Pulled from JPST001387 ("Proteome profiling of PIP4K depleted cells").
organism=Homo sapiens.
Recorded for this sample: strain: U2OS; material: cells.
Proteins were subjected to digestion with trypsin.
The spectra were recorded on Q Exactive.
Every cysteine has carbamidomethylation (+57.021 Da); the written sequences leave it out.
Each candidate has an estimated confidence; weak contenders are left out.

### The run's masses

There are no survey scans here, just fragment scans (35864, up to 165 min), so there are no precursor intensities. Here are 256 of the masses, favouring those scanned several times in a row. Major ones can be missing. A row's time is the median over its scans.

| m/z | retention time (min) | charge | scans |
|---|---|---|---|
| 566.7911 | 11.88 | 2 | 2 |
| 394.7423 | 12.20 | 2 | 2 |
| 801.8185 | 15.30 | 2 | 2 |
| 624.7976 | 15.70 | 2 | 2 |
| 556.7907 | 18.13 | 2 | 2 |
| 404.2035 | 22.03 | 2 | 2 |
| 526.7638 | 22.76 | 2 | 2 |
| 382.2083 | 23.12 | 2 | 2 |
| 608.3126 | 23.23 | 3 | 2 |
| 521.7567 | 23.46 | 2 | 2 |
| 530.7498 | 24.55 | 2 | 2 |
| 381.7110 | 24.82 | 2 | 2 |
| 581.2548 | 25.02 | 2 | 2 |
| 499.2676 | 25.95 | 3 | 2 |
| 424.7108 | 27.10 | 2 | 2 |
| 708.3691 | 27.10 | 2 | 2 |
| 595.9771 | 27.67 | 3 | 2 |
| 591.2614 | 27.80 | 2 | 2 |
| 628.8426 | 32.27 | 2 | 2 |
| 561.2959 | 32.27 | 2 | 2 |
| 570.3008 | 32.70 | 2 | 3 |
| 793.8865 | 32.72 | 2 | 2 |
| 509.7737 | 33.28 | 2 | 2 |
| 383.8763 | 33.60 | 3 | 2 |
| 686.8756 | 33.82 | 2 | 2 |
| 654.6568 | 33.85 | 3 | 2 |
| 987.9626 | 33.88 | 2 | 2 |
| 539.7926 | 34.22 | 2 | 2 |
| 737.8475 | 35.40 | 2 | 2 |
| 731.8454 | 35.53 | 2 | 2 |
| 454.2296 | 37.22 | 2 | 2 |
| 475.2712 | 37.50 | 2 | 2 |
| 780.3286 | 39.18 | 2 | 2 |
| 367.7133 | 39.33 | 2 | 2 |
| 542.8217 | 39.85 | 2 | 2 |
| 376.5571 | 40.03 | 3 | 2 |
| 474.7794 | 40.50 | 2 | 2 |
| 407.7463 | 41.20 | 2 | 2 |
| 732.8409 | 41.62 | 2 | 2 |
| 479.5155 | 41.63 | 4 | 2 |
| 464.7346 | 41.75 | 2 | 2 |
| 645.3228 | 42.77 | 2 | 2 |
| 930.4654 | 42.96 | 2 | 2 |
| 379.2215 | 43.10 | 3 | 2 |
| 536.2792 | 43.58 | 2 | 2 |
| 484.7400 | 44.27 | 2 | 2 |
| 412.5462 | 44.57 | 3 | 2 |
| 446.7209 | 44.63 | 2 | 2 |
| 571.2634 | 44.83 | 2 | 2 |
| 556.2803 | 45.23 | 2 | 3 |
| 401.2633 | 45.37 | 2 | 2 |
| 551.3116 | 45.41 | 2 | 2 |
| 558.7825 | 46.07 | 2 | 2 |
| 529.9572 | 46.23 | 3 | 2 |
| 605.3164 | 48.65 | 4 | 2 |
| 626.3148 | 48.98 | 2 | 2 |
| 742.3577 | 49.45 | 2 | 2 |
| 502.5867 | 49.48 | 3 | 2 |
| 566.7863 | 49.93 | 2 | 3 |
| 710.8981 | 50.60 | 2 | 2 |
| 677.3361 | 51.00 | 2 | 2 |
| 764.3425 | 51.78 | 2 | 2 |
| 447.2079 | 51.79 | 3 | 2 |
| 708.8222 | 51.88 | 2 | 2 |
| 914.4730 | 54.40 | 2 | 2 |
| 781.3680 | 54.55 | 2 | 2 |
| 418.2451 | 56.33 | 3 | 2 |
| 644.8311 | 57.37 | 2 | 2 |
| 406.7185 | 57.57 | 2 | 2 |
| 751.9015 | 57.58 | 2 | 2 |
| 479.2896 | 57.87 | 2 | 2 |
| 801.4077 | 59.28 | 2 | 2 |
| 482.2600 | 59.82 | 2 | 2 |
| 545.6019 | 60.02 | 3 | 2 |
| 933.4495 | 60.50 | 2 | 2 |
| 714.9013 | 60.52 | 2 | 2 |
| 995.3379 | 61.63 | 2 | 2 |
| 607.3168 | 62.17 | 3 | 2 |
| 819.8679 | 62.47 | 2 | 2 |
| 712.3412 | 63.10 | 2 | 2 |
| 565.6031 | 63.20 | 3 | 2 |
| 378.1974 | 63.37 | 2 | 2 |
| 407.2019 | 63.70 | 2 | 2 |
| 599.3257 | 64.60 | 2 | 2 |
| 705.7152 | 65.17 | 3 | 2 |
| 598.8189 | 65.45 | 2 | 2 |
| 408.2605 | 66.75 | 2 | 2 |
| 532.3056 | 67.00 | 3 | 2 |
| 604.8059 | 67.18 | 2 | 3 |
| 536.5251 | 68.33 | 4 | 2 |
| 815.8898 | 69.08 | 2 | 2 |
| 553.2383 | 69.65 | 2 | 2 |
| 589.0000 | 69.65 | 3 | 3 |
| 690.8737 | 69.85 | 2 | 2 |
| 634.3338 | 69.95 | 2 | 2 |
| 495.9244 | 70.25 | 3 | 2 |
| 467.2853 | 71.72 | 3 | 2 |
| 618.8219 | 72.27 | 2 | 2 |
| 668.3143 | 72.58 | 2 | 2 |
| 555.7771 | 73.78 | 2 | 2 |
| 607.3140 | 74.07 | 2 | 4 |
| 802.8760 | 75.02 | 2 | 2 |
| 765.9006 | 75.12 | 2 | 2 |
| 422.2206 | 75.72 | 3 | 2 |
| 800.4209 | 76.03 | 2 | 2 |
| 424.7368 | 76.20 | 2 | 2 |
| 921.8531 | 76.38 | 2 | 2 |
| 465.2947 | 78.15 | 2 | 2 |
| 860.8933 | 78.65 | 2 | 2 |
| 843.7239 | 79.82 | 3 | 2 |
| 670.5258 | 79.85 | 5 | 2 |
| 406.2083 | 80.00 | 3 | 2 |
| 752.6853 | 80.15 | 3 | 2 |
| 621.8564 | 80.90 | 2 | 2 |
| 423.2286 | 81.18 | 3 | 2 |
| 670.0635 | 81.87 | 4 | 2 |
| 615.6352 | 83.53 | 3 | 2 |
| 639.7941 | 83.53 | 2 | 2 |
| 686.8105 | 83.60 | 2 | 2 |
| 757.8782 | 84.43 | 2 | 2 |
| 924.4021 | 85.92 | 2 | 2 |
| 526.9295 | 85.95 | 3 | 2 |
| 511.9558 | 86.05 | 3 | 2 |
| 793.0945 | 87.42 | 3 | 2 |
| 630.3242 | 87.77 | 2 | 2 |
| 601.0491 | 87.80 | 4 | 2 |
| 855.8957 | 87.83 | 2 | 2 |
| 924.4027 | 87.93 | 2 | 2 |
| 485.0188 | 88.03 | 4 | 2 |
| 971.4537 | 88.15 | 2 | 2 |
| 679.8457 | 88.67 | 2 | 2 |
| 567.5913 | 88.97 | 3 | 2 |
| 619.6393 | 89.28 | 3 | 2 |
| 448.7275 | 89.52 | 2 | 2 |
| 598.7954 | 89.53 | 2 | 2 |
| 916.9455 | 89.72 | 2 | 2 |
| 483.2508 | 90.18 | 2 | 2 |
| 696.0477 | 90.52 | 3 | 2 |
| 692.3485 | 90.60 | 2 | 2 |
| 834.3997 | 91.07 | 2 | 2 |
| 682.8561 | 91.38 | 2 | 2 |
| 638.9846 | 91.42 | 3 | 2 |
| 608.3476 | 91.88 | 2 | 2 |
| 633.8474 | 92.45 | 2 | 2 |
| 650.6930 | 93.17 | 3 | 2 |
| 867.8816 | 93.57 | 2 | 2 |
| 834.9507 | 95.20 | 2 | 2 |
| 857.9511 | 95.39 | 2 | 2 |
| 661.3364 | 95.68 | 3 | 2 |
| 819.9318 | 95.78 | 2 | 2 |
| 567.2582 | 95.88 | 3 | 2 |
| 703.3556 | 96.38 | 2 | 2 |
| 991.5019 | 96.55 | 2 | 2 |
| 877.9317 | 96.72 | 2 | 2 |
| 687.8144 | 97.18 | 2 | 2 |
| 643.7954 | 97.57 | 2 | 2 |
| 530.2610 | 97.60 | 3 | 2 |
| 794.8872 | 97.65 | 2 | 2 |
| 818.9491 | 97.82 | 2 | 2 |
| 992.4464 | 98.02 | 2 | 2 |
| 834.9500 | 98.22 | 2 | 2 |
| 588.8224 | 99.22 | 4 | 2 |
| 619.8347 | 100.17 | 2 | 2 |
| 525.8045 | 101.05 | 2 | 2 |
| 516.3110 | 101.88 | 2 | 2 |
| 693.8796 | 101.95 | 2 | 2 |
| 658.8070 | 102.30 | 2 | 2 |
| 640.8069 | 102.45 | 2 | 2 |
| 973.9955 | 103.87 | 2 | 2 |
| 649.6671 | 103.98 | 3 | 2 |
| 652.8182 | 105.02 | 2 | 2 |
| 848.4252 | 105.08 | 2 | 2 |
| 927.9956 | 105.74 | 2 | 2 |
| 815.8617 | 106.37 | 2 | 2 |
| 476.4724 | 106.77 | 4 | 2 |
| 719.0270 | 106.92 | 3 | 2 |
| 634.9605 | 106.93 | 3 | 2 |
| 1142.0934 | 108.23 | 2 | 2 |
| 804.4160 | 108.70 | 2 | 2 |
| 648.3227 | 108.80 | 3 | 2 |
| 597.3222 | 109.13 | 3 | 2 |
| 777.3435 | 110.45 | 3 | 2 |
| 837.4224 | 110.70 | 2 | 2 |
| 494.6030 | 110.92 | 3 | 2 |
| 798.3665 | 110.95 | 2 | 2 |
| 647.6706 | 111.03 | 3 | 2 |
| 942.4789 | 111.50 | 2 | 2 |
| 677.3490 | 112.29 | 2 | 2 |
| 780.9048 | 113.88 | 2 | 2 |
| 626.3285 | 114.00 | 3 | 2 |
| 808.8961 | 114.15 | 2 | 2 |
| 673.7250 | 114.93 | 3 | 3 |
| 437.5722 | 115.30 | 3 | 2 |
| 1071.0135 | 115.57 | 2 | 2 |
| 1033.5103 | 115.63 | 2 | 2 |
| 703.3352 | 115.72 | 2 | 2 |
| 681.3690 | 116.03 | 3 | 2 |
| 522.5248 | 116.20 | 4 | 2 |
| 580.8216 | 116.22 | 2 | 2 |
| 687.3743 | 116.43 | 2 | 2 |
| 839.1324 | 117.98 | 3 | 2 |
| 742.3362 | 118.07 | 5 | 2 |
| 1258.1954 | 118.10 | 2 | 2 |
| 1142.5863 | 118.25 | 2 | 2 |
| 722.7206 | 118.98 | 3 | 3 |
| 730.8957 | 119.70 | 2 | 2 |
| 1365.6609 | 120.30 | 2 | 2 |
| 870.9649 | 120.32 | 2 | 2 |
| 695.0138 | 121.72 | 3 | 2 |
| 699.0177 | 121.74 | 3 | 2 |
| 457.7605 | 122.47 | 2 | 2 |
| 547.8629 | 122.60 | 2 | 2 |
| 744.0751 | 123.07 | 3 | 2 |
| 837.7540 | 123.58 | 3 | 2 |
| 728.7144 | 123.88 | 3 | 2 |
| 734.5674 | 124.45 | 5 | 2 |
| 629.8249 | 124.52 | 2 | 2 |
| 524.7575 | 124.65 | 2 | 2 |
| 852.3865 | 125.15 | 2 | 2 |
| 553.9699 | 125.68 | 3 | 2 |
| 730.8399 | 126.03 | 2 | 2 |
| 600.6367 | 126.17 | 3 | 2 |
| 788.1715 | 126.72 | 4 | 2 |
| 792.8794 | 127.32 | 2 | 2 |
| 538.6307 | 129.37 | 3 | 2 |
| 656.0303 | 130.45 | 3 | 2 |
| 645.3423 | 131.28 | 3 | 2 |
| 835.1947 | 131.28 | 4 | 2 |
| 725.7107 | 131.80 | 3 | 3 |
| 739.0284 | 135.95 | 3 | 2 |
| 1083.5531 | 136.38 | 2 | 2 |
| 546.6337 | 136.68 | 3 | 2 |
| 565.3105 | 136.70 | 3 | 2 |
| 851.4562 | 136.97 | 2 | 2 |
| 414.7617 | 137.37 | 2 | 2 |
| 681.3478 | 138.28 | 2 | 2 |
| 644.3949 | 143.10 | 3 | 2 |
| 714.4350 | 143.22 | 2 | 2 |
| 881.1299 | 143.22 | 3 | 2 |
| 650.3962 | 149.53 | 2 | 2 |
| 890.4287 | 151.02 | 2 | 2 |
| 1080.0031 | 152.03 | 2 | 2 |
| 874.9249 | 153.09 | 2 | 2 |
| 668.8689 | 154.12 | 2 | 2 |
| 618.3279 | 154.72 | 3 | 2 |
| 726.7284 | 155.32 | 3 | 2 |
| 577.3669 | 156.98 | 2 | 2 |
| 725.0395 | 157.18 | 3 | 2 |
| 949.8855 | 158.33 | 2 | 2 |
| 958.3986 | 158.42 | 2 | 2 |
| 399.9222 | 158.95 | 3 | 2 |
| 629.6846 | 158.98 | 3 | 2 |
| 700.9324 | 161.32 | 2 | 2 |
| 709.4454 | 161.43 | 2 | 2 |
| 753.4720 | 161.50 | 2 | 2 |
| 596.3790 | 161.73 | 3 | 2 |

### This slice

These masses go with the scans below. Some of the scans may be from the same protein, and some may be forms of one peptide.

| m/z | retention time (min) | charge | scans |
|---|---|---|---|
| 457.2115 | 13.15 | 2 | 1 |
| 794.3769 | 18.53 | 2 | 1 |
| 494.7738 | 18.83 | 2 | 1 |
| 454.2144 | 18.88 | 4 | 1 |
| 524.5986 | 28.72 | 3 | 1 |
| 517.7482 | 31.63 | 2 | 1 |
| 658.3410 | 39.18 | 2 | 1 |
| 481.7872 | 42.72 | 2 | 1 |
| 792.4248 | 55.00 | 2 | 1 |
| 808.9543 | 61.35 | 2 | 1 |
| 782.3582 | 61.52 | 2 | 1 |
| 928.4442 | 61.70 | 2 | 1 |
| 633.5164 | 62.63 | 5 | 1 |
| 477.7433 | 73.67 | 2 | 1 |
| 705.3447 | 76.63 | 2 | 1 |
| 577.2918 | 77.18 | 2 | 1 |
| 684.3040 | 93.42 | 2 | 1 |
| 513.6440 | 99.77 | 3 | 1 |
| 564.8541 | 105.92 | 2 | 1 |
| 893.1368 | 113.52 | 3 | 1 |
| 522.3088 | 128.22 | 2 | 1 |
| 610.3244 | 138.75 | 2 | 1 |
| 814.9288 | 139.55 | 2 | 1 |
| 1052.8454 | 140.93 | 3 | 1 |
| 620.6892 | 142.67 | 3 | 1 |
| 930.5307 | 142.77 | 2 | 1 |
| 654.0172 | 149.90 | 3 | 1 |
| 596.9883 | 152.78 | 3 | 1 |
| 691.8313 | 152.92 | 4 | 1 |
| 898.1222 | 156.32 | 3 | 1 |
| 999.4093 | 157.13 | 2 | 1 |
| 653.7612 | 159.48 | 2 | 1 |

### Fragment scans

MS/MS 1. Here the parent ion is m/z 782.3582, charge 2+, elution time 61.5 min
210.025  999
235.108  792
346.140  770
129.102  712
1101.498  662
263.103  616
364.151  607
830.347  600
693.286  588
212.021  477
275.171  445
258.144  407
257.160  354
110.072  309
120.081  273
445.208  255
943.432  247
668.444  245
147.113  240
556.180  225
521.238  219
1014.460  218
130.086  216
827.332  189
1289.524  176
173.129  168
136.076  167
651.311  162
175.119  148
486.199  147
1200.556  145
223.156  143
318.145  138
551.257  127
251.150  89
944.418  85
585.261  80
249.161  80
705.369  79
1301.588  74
Assigned peaks: 235.108 is a2, 346.140 is b3-H2O, 129.102 is y1-H2O, 1101.498 is y10, 263.103 is b2, 364.151 is b3, 830.347 is y7, 693.286 is y6, 275.171 is y2, 258.144 is y2-NH3, 257.160 is y2-H2O, 110.072 is immonium H, 120.081 is immonium F, 445.208 is b4-H2O, 943.432 is y8, 147.113 is y1, 521.238 is y4, 1014.460 is y9, 130.086 is y1-NH3, 651.311 is y12++, 1200.556 is y11, 223.156 is int(LH-CO), 551.257 is y10++, 251.150 is int(LH)
Likeliest peptide: DFTVSALHGDMDQK (99%)

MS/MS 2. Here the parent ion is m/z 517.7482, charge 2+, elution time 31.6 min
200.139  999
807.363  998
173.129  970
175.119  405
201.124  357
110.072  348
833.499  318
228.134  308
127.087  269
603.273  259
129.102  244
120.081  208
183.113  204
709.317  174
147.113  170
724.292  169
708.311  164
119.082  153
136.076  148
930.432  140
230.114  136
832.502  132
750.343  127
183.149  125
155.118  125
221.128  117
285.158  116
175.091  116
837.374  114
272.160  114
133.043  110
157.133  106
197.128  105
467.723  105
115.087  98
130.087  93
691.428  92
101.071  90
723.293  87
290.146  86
Assigned peaks: 200.139 is a2, 807.363 is y7, 175.119 is y1, 228.134 is b2, 603.273 is y5, 120.081 is immonium F, 750.343 is y6, 285.158 is b3, 290.146 is y2
Likeliest peptide: NLGFSPEDR (99%)

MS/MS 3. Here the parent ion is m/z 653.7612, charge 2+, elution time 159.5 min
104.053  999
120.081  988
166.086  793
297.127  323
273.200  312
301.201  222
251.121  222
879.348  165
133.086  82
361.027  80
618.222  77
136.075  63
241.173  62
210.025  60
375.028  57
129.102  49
Assigned peaks: 104.053 is immonium M, 120.081 is immonium F, 166.086 is y1, 297.127 is y2, 251.121 is a2, 879.348 is b8
Likeliest peptide: FMEDGLEGMMF (90%)

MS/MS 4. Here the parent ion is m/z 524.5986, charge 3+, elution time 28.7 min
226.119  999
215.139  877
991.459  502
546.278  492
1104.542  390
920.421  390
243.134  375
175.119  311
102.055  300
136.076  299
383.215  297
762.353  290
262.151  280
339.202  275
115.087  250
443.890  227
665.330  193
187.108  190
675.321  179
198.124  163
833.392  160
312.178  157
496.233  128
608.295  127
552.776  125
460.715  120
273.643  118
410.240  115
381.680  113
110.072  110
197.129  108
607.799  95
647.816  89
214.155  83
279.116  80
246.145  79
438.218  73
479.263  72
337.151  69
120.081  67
Assigned peaks: 226.119 is int(PQ), 215.139 is a2, 991.459 is y9, 546.278 is y4, 1104.542 is y10, 920.421 is y8, 243.134 is b2, 175.119 is y1, 102.055 is immonium E, 136.076 is immonium Y, 383.215 is y3, 762.353 is y6, 339.202 is int(PQI), 443.890 is y12+++, 665.330 is y12++, 675.321 is y5, 198.124 is int(PQ-CO), 833.392 is y7, 312.178 is y2, 496.233 is y9++, 608.295 is y11-NH3++, 552.776 is y10++, 460.715 is y8++, 273.643 is y4++, 410.240 is int(PQIA), 381.680 is y6++, 110.072 is immonium H, 607.799 is y11-H2O++
Likeliest peptide: LEPQIASASEYAHR (99%)

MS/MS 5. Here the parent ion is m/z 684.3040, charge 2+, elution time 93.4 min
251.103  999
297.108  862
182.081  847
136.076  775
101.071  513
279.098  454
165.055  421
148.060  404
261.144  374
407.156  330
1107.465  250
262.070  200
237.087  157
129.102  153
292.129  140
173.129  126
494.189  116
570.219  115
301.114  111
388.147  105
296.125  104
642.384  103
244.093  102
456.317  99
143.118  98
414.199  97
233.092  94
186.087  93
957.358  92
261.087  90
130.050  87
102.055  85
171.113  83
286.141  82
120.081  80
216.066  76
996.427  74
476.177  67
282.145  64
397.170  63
Assigned peaks: none
Likeliest peptide: none found

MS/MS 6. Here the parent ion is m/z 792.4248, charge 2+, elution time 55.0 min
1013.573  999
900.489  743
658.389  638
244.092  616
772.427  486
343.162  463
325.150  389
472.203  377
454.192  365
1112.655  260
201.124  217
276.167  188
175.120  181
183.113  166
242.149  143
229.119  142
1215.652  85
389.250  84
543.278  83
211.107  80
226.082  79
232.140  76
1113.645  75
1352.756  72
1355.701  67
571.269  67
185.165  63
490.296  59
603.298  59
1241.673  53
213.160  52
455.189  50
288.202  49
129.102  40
Assigned peaks: 1013.573 is y9, 900.489 is y8, 658.389 is y6, 244.092 is int(NE), 772.427 is y7, 343.162 is b3, 325.150 is b3-H2O, 472.203 is b4, 454.192 is b4-H2O, 1112.655 is y10, 201.124 is a2, 276.167 is y2, 175.120 is y1, 242.149 is int(IQ), 229.119 is b2, 389.250 is y3, 543.278 is a5, 211.107 is b2-H2O, 226.082 is int(NE-H2O), 571.269 is b5, 185.165 is int(VI-CO), 490.296 is y4, 1241.673 is y11, 213.160 is int(VI)
Likeliest peptide: EVNEVIQNPATITR (99%)

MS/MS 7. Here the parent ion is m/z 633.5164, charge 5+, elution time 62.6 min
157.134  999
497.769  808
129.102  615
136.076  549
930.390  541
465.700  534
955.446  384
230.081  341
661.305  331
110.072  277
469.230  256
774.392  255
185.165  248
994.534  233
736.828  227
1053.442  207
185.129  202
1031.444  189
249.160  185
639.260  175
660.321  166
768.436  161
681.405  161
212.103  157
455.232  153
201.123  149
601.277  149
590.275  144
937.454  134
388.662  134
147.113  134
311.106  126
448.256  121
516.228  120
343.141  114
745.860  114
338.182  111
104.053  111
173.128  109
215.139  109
Assigned peaks: none
Likeliest peptide: no peptide assigned

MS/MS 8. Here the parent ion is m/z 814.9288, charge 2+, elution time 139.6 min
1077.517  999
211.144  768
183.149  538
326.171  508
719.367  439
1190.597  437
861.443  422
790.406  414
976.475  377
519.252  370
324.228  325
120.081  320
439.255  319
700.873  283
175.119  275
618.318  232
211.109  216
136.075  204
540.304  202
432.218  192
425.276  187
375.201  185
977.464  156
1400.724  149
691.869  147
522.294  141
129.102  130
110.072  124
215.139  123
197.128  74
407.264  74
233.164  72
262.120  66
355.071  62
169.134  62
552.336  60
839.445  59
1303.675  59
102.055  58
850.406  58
Assigned peaks: none
Likeliest peptide: not identified

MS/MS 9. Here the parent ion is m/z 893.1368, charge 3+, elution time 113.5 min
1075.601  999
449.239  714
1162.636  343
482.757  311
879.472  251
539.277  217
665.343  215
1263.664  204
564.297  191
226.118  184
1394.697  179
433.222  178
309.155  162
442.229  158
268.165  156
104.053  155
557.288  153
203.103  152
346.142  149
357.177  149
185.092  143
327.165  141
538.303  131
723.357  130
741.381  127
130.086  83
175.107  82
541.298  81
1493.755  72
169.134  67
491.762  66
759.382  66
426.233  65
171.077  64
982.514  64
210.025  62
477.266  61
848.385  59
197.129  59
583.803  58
Assigned peaks: 1075.601 is y10, 1162.636 is y11, 879.472 is y8, 665.343 is y6, 1263.664 is y12, 564.297 is y5, 226.118 is int(PQ), 1394.697 is y13, 309.155 is int(PQT-H2O), 104.053 is immonium M, 557.288 is int(PSATSL), 203.103 is b2, 357.177 is int(TPSA), 185.092 is b2-H2O, 327.165 is int(PQT), 538.303 is y10++, 741.381 is b8-H2O, 130.086 is y1-NH3, 175.107 is y3++, 169.134 is int(PV-CO), 759.382 is b8, 426.233 is int(SLPQ), 477.266 is y4, 197.129 is int(PV)
Likeliest peptide: TTPSATSLPQTVVMTSPVTLTSQTTK (90%)

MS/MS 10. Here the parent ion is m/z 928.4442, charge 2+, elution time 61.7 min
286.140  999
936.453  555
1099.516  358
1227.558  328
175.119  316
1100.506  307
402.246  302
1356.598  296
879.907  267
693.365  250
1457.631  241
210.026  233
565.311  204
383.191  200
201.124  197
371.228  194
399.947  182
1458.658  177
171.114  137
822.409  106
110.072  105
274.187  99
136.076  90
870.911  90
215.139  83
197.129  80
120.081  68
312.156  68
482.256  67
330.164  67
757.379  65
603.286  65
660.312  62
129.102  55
Assigned peaks: 286.140 is b3, 936.453 is y8, 1099.516 is y9, 1227.558 is y10, 175.119 is y1, 402.246 is y4, 1356.598 is y11, 693.365 is y6, 565.311 is y5, 171.114 is b2, 822.409 is y7, 274.187 is y2, 136.076 is immonium Y, 215.139 is int(LT), 197.129 is int(LT-H2O), 312.156 is int(DLT-H2O), 482.256 is b5-H2O, 330.164 is int(DLT), 757.379 is b7
Likeliest peptide: VADLTEQYNEQYGAVR (99%)

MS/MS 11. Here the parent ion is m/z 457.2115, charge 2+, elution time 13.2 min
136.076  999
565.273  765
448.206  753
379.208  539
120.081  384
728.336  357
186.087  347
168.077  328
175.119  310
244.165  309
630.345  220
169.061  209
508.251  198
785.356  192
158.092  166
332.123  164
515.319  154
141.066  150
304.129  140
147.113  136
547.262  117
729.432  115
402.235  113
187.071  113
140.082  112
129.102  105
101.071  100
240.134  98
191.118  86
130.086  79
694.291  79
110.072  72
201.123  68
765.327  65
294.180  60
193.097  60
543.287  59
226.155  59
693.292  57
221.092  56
Assigned peaks: 136.076 is immonium Y, 565.273 is y5, 448.206 is parent-H2O++, 379.208 is y3, 120.081 is immonium F, 728.336 is y6, 186.087 is b2, 168.077 is b2-H2O, 175.119 is y1, 169.061 is b2-NH3, 508.251 is y4, 785.356 is y7, 158.092 is a2, 332.123 is b3-NH3, 547.262 is y5-H2O, 187.071 is int(GE), 101.071 is a1, 193.097 is int(GY-CO), 221.092 is int(GY)
Likeliest peptide: QGYGEGFR (99%)

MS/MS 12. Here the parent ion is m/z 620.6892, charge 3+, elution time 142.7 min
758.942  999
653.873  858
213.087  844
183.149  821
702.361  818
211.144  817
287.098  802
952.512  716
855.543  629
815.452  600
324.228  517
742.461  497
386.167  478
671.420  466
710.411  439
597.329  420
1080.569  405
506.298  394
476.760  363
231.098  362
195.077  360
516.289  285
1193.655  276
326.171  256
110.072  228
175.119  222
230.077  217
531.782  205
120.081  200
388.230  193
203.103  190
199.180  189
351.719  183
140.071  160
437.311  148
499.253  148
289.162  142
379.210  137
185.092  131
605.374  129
Assigned peaks: 758.942 is y12++, 653.873 is y10++, 213.087 is b2-H2O, 183.149 is int(LP-CO), 211.144 is int(LP), 952.512 is y7, 815.452 is y6, 324.228 is int(LPL), 710.411 is y11++, 597.329 is y9++, 1080.569 is y8, 506.298 is y12+++, 476.760 is y7++, 231.098 is b2, 516.289 is y4, 1193.655 is y9, 326.171 is b3-H2O, 110.072 is immonium H, 175.119 is y1, 388.230 is y3, 203.103 is a2, 437.311 is int(LPLL), 289.162 is y2, 379.210 is int(LQH)
Likeliest peptide: ETLPLLLQHLWQVNR (99%)

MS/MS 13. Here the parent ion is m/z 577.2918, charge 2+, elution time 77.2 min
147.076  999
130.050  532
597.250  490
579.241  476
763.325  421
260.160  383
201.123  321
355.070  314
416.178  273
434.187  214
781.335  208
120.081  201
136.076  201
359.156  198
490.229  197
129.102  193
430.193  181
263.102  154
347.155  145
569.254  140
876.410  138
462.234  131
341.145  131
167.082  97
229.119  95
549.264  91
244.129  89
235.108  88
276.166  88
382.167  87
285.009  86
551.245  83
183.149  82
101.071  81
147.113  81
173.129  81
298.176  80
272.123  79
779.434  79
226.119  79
Assigned peaks: 201.123 is a2, 136.076 is immonium Y, 490.229 is b8++, 229.119 is b2, 276.166 is y2, 101.071 is immonium Q
Likeliest peptide: EVMAYRQTR (60%); or anything else (40%)

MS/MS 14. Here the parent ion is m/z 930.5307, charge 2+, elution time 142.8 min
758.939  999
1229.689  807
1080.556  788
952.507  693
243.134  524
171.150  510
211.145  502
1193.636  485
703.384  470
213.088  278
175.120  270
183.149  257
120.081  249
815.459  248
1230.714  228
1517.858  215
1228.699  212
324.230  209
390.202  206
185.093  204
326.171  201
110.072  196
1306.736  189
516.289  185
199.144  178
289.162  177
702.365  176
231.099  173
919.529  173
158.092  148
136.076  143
The same neutral mass as scan 12, in a different charge state and at about the same time. The peaks in common include that scan's y1, y2, y4, y6, y7, y8, y9 and y12++.
Assigned peaks: 758.939 is y12++, 1080.556 is y8, 952.507 is y7, 211.145 is int(LP), 1193.636 is y9, 213.088 is b2-H2O, 175.120 is y1, 183.149 is int(LP-CO), 815.459 is y6, 324.230 is int(LPL), 326.171 is b3-H2O, 110.072 is immonium H, 1306.736 is y10, 516.289 is y4, 289.162 is y2, 702.365 is y5, 231.099 is b2, 158.092 is y1-NH3
Likeliest peptide: ETLPLLLQHLWQVNR (99%)

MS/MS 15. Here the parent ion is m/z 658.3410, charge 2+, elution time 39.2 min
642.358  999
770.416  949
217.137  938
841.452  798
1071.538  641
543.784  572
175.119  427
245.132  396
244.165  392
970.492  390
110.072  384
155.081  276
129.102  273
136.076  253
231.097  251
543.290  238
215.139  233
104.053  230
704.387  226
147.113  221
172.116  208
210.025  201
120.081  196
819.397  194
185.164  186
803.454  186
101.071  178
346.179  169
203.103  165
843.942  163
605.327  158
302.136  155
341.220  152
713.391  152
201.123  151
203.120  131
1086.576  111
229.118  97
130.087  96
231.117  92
Assigned peaks: 642.358 is y5, 770.416 is y7, 217.137 is a2, 841.452 is y8, 1071.538 is y10, 175.119 is y1, 245.132 is b2, 970.492 is y9, 231.097 is int(TE), 215.139 is int(LT), 104.053 is immonium M, 101.071 is immonium Q, 346.179 is b3, 203.103 is int(TE-CO), 302.136 is int(TEA), 713.391 is y6
Likeliest peptide: MLTEAGAPELQR (90%)

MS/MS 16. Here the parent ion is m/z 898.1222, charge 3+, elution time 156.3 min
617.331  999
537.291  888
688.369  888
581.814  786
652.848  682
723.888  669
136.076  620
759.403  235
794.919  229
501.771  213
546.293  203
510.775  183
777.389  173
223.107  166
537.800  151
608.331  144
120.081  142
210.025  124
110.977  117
Assigned peaks: 617.331 is b14++, 537.291 is b12-H2O++, 688.369 is b16++, 581.814 is b13++, 652.848 is b15++, 723.888 is b17++, 136.076 is immonium Y, 759.403 is b18++, 794.919 is b19++, 501.771 is b11-H2O++, 546.293 is b12++, 510.775 is b11++
Likeliest peptide: HLLPTSGAAATAAAAAAAAAAVTAASTSYY (90%)

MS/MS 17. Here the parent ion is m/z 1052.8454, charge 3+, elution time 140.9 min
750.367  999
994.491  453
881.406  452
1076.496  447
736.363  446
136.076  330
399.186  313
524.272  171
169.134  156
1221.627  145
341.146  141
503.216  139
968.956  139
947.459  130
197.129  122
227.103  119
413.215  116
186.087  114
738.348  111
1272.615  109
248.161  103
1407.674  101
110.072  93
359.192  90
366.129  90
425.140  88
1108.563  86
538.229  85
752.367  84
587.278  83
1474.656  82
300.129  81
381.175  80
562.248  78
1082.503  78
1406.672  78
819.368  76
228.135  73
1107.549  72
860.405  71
Assigned peaks: 750.367 is y6, 994.491 is y8, 881.406 is y7, 1076.496 is b10, 736.363 is b7, 136.076 is immonium Y, 399.186 is int(PVSD), 524.272 is y4, 169.134 is int(PV-CO), 1221.627 is y10, 341.146 is int(PNE), 503.216 is int(PEFE), 947.459 is b9, 197.129 is int(PV), 227.103 is int(EP), 413.215 is int(INAN), 186.087 is int(NA), 1272.615 is b12, 248.161 is y2, 110.072 is immonium H, 359.192 is y3-H2O, 366.129 is int(SDY), 425.140 is int(HDGD), 587.278 is b11++, 1474.656 is b14, 300.129 is int(NAN), 562.248 is int(PVSDY), 819.368 is b15++, 228.135 is int(IN)
Likeliest peptide: VVLHDGDPNEPVSDYINANIIMPEFETK (99%)

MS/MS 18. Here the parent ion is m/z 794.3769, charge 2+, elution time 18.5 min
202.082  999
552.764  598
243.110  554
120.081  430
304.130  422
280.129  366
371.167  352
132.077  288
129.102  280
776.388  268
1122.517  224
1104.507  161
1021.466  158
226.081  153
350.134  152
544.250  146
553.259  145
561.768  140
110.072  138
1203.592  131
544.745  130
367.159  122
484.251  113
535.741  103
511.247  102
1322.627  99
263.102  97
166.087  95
Assigned peaks: 202.082 is int(SN), 552.764 is y10++, 243.110 is b2, 120.081 is immonium F, 280.129 is y2, 371.167 is b3, 1122.517 is b10, 1104.507 is y10, 1021.466 is b9, 226.081 is b2-NH3, 350.134 is y3-NH3, 544.250 is y10-NH3++, 553.259 is b10-NH3++, 561.768 is b10++, 110.072 is immonium H, 1203.592 is b11-H2O, 367.159 is y3, 484.251 is b4, 511.247 is b9++, 263.102 is y2-NH3, 166.087 is y1
Likeliest peptide: NQQITHANNTVSNF (99%)

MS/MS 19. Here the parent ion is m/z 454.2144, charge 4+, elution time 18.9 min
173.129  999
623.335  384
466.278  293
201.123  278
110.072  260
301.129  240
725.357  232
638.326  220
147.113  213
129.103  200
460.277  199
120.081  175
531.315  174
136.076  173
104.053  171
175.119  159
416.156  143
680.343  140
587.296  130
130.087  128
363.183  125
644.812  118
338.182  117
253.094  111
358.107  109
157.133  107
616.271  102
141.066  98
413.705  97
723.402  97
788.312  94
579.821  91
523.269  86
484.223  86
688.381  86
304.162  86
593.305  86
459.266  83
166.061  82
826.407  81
Assigned peaks: 173.129 is a2, 466.278 is y3, 201.123 is b2, 110.072 is immonium H, 301.129 is int(YH), 725.357 is y6, 638.326 is y5, 147.113 is y1, 129.103 is y1-H2O, 136.076 is immonium Y, 416.156 is int(YHD), 130.087 is y1-NH3, 363.183 is y6++, 253.094 is int(HD), 616.271 is b5, 413.705 is y7++, 484.223 is y13+++, 826.407 is y7
Likeliest peptide: SLYHDISGDTSGDYRK (99%)

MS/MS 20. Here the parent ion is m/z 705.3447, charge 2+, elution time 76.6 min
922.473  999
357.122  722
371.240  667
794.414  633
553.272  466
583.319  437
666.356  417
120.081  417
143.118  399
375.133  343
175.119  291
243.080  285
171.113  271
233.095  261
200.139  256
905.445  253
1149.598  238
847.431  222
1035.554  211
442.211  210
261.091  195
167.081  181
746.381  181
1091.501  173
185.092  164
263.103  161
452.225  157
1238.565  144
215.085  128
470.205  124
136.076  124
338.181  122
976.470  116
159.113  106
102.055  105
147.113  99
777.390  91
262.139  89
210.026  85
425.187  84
Assigned peaks: 922.473 is y7, 357.122 is b3-H2O, 794.414 is y6, 553.272 is y4, 666.356 is y5, 375.133 is b3, 175.119 is y1, 243.080 is b2-H2O, 233.095 is a2, 905.445 is y7-NH3, 1149.598 is y9, 1035.554 is y8, 261.091 is b2, 452.225 is y3, 470.205 is b4-H2O, 136.076 is immonium Y, 338.181 is y2, 102.055 is a1, 777.390 is y6-NH3
Likeliest peptide: EMNIQQLTNYR (99%)

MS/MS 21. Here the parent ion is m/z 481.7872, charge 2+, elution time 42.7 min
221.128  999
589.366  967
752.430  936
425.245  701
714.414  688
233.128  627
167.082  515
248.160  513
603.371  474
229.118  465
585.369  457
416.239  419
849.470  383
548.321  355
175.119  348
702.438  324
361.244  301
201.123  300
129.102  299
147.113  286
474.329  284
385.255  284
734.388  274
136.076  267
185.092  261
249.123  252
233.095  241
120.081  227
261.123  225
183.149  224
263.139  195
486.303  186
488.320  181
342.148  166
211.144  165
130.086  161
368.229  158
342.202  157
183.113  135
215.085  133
Assigned peaks: 589.366 is y5, 752.430 is y6, 425.245 is y7++, 416.239 is y7-H2O++, 175.119 is y1, 136.076 is immonium Y, 183.149 is a2, 488.320 is y4, 211.144 is b2
Likeliest peptide: IPYTTVLR (99%)

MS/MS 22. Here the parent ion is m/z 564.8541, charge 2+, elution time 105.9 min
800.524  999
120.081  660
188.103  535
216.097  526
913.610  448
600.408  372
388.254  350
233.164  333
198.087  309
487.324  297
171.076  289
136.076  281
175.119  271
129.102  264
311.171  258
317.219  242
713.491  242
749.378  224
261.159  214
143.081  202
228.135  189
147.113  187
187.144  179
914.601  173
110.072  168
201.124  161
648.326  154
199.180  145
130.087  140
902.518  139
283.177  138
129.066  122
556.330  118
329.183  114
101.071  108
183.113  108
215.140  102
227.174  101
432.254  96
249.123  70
Assigned peaks: 800.524 is y8, 188.103 is a2, 216.097 is b2, 913.610 is y9, 600.408 is y6, 388.254 is y4, 198.087 is b2-H2O, 487.324 is y5, 129.102 is y1-H2O, 311.171 is b3-H2O, 317.219 is y3, 713.491 is y7, 228.135 is int(VAG), 147.113 is y1, 187.144 is int(TI-CO), 201.124 is int(IS), 199.180 is int(LL-CO), 130.087 is y1-NH3, 129.066 is int(AG), 329.183 is b3, 101.071 is int(AG-CO), 183.113 is int(IS-H2O), 215.140 is int(TI), 227.174 is int(LL)
Likeliest peptide: NTISLLVAGLK (99%)

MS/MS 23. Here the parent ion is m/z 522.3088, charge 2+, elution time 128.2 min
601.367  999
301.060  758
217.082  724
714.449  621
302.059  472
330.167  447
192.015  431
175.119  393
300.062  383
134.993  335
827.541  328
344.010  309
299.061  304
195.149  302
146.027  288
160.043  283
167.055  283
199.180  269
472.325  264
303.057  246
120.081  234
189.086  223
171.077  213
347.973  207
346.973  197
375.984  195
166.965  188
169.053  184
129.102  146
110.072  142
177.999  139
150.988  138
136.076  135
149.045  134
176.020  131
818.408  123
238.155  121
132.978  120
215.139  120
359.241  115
Assigned peaks: 601.367 is y5, 217.082 is b2, 714.449 is y6, 330.167 is b3, 175.119 is y1, 827.541 is y7, 472.325 is y4, 189.086 is a2, 359.241 is y3
Likeliest peptide: TDLIELLAR (99%)

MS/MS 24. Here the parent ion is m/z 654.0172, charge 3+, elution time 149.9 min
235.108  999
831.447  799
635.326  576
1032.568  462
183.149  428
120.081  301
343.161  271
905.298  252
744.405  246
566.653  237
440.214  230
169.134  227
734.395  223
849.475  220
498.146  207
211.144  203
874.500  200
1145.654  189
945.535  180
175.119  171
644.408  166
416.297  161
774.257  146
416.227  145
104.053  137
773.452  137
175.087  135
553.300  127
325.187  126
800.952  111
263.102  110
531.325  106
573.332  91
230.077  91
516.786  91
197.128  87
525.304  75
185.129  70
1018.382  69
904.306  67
Assigned peaks: 235.108 is a2, 1032.568 is y9, 183.149 is int(PL-CO), 120.081 is immonium F, 343.161 is int(LND), 744.405 is y13++, 566.653 is y15+++, 440.214 is int(PLND), 849.475 is y15++, 211.144 is int(PL), 874.500 is y7, 1145.654 is y10, 945.535 is y8, 175.119 is y1, 644.408 is y5, 416.297 is y3, 773.452 is y6, 553.300 is int(PLNDL), 325.187 is int(PLN), 800.952 is y14++, 263.102 is b2, 531.325 is y4, 573.332 is y10++, 230.077 is int(ND), 516.786 is y9++
Likeliest peptide: DFPLNDLLSATELDKIR (99%)

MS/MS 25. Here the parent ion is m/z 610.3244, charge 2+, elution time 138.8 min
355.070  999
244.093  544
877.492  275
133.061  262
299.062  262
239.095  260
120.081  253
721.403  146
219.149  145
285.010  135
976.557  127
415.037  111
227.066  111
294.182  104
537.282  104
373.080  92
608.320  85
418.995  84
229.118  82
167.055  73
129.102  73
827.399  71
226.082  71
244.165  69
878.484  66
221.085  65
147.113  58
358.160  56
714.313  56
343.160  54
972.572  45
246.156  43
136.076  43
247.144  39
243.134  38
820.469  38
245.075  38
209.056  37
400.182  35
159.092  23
Assigned peaks: 244.093 is b2, 877.492 is y8, 120.081 is immonium F, 721.403 is y6, 976.557 is y9, 227.066 is b2-NH3, 294.182 is y2, 537.282 is y4, 608.320 is y5, 129.102 is y1-H2O, 226.082 is b2-H2O, 147.113 is y1, 343.160 is b3, 820.469 is y7, 400.182 is b4, 159.092 is immonium W
Likeliest peptide: DQVGVLAGWFK (99%)

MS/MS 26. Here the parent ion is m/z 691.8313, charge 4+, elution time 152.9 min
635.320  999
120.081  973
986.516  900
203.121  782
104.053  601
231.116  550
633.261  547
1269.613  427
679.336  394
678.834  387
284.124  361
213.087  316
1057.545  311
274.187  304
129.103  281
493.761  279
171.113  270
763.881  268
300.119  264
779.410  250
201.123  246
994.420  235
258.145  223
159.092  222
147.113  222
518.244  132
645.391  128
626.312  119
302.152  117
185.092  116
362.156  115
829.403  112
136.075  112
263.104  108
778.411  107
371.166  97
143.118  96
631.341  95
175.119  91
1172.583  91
Assigned peaks: 635.320 is y12++, 120.081 is immonium F, 986.516 is y9, 203.121 is a2, 104.053 is immonium M, 231.116 is b2, 1269.613 is y12, 679.336 is y13++ iso1, 678.834 is y13++, 284.124 is int(PDA), 213.087 is int(PD), 1057.545 is y10, 129.103 is y1-H2O, 493.761 is y9++, 171.113 is int(GL), 763.881 is y15++, 300.119 is int(SPD), 201.123 is int(LS), 994.420 is b8, 258.145 is int(GLS), 159.092 is immonium W, 147.113 is y1, 645.391 is y6, 626.312 is y12-H2O++, 302.152 is int(LMG), 185.092 is int(PS), 362.156 is b3, 829.403 is y16++, 263.104 is int(FD), 143.118 is int(GL-CO), 1172.583 is y11
Likeliest peptide: MVMPSWFDLMGLSPDAPEDEAGIKK (99%)

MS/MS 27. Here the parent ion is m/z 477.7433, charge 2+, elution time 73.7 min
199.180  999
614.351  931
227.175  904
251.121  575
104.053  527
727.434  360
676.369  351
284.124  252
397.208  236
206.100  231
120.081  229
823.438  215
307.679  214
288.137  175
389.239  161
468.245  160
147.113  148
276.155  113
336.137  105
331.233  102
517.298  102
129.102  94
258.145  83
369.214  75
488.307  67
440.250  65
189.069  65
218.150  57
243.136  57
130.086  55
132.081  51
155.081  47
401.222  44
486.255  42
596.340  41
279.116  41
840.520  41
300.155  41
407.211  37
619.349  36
Assigned peaks: 251.121 is a2, 104.053 is immonium M, 676.369 is y6, 120.081 is immonium F, 823.438 is y7, 288.137 is int(GMV), 389.239 is y3, 147.113 is y1, 276.155 is y2, 336.137 is b3, 129.102 is y1-H2O, 258.145 is y2-H2O, 488.307 is y4, 130.086 is y1-NH3, 401.222 is int(GMVL), 279.116 is b2, 619.349 is y5
Likeliest peptide: MFGMVLEK (99%)

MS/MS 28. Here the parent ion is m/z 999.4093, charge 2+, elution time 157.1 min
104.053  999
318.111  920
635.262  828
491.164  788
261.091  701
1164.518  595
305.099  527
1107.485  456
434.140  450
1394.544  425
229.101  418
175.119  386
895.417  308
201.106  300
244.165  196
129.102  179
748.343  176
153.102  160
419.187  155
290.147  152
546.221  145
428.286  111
Assigned peaks: 104.053 is immonium M, 318.111 is int(MEG), 635.262 is y5, 491.164 is b4, 261.091 is int(ME), 1164.518 is y10, 305.099 is b2, 1107.485 is y9, 434.140 is b3, 175.119 is y1, 895.417 is y7, 748.343 is y6, 419.187 is y3, 290.147 is y2
Likeliest peptide: (ac)-MMEGLDDGPDFLSEEDR (99%)

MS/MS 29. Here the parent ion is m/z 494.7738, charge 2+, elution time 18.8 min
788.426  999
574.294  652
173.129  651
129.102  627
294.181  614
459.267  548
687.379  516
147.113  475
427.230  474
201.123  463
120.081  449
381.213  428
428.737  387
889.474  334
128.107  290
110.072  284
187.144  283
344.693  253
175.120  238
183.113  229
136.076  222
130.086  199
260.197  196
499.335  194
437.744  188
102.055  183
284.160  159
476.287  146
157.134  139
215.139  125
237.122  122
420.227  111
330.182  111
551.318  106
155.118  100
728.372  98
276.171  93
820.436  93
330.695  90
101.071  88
Assigned peaks: 788.426 is y7, 574.294 is y5, 173.129 is a2, 459.267 is y4, 687.379 is y6, 201.123 is b2, 889.474 is y8, 187.144 is int(TL-CO), 175.120 is y1, 183.113 is b2-H2O, 284.160 is b3-H2O, 215.139 is int(TL)
Likeliest peptide: VTTLDNGLR (99%)

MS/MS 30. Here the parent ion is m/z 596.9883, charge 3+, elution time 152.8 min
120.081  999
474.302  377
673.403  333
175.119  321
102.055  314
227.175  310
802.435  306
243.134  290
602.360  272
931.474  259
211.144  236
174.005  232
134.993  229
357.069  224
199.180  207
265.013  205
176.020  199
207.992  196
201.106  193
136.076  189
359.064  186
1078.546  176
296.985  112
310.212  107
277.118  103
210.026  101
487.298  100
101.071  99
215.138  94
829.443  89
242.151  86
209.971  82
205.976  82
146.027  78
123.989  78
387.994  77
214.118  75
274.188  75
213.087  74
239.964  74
Assigned peaks: 120.081 is immonium F, 474.302 is y4, 673.403 is y6, 175.119 is y1, 102.055 is immonium E, 802.435 is y7, 243.134 is b2, 602.360 is y5, 931.474 is y8, 1078.546 is y9, 277.118 is int(FE), 101.071 is immonium Q, 215.138 is a2, 829.443 is y14-H2O++, 242.151 is int(IQ), 274.188 is y2
Likeliest peptide: IEIQNIFEEAQSLVR (99%)

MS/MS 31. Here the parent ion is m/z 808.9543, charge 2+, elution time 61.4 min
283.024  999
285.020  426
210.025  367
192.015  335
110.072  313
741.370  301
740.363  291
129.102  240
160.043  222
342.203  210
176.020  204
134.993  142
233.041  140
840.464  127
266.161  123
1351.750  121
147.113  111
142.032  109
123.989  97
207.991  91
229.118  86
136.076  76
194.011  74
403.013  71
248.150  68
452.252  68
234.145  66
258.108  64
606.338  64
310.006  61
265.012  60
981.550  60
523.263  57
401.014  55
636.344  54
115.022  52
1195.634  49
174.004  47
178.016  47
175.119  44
Assigned peaks: 110.072 is immonium H, 129.102 is y1-H2O, 266.161 is b2, 1351.750 is y13, 147.113 is y1, 136.076 is immonium Y, 248.150 is b2-H2O, 234.145 is y2, 606.338 is y6, 981.550 is y9, 523.263 is b5, 636.344 is b6
Likeliest peptide: HKDAAIYLVTSLASK (90%)

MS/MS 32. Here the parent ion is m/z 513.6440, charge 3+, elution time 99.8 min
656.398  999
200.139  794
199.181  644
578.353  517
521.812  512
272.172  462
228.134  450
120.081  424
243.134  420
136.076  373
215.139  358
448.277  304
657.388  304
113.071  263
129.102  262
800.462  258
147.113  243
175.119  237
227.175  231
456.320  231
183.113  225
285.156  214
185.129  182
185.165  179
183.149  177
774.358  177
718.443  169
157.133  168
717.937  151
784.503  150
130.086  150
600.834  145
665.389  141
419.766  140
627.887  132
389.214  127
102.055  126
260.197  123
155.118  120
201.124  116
Assigned peaks: 656.398 is y12++, 200.139 is a2, 199.181 is int(LI-CO), 578.353 is y10++, 521.812 is y9++, 272.172 is y2, 228.134 is b2, 120.081 is immonium F, 448.277 is y8++, 175.119 is y1, 227.175 is int(LI), 183.113 is int(SL-H2O), 285.156 is b3, 419.766 is y7++, 627.887 is y11++, 201.124 is int(SL)
Likeliest peptide: NLGVIFGPSLIRPR (99%)

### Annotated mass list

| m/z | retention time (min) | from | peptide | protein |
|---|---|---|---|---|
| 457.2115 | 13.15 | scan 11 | QGYGEGFR | SAR1A (or a close relative) |
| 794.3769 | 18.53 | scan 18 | NQQITHANNTVSNF | HSPH1 |
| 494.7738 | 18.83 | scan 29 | VTTLDNGLR | PMPCA |
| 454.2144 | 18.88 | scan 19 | SLYHDISGDTSGDYRK | ANXA11 |
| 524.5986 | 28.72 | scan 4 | LEPQIASASEYAHR | PLIN3 |
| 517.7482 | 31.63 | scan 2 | NLGFSPEDR | PAPSS1 |
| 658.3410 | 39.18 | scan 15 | MLTEAGAPELQR | DDX51 |
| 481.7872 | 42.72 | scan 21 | IPYTTVLR | SSRP1 |
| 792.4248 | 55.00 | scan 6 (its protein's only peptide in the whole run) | EVNEVIQNPATITR | ARIH1 (rests on one peptide) |
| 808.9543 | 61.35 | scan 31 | HKDAAIYLVTSLASK | CSE1L |
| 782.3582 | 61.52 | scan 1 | DFTVSALHGDMDQK | EIF4A2 |
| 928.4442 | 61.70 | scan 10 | VADLTEQYNEQYGAVR | RBM4 |
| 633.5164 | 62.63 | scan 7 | unassigned | - |
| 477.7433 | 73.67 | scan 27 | MFGMVLEK | CSE1L |
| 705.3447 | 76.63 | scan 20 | EMNIQQLTNYR | CALB2 |
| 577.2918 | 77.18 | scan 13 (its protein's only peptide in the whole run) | EVMAYRQTR (uncertain) | KSR2, if the peptide is right (rests on one peptide) |
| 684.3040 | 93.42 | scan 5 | unassigned | - |
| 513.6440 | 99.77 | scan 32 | NLGVIFGPSLIRPR | ARHGAP29 |
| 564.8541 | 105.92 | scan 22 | NTISLLVAGLK | DYNC1H1 |
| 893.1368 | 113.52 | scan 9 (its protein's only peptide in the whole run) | TTPSATSLPQTVVMTSPVTLTSQTTK | ATF1 (rests on one peptide) |
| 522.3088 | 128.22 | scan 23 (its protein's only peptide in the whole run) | TDLIELLAR | FRYL (rests on one peptide) |
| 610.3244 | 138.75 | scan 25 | DQVGVLAGWFK | SAMD4A |
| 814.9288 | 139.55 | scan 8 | unassigned | - |
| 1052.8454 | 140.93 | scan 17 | VVLHDGDPNEPVSDYINANIIMPEFETK | PTPN11 |
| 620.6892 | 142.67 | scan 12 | ETLPLLLQHLWQVNR | MMS19 |
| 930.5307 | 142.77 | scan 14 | ETLPLLLQHLWQVNR | MMS19 |
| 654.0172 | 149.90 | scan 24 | DFPLNDLLSATELDKIR | DYNC1H1 |
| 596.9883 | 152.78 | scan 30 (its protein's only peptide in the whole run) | IEIQNIFEEAQSLVR | BAG5 (rests on one peptide) |
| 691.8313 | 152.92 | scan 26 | MVMPSWFDLMGLSPDAPEDEAGIKK | LYPLA2 |
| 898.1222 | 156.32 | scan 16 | HLLPTSGAAATAAAAAAAAAAVTAASTSYY | RBM4 |
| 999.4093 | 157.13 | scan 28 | (ac)-MMEGLDDGPDFLSEEDR | SNX6 |
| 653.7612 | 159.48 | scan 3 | FMEDGLEGMMF | RFC3 |

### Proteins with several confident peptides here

- Scans 10 and 16: 2 peptides of RNA-binding protein 4 (RBM4, Q9BWF3). These scans cover residues 183-198 and 275-304 of its 364 residues.
- Scans 22 and 24: 2 peptides of Cytoplasmic dynein 1 heavy chain 1 (DYNC1H1, Q14204). These scans cover residues 338-354 and 799-809 of its 4646 residues.
- Scans 27 and 31: 2 peptides of Exportin-2 (CSE1L, P55060). These scans cover residues 426-440 and 817-824 of its 971 residues.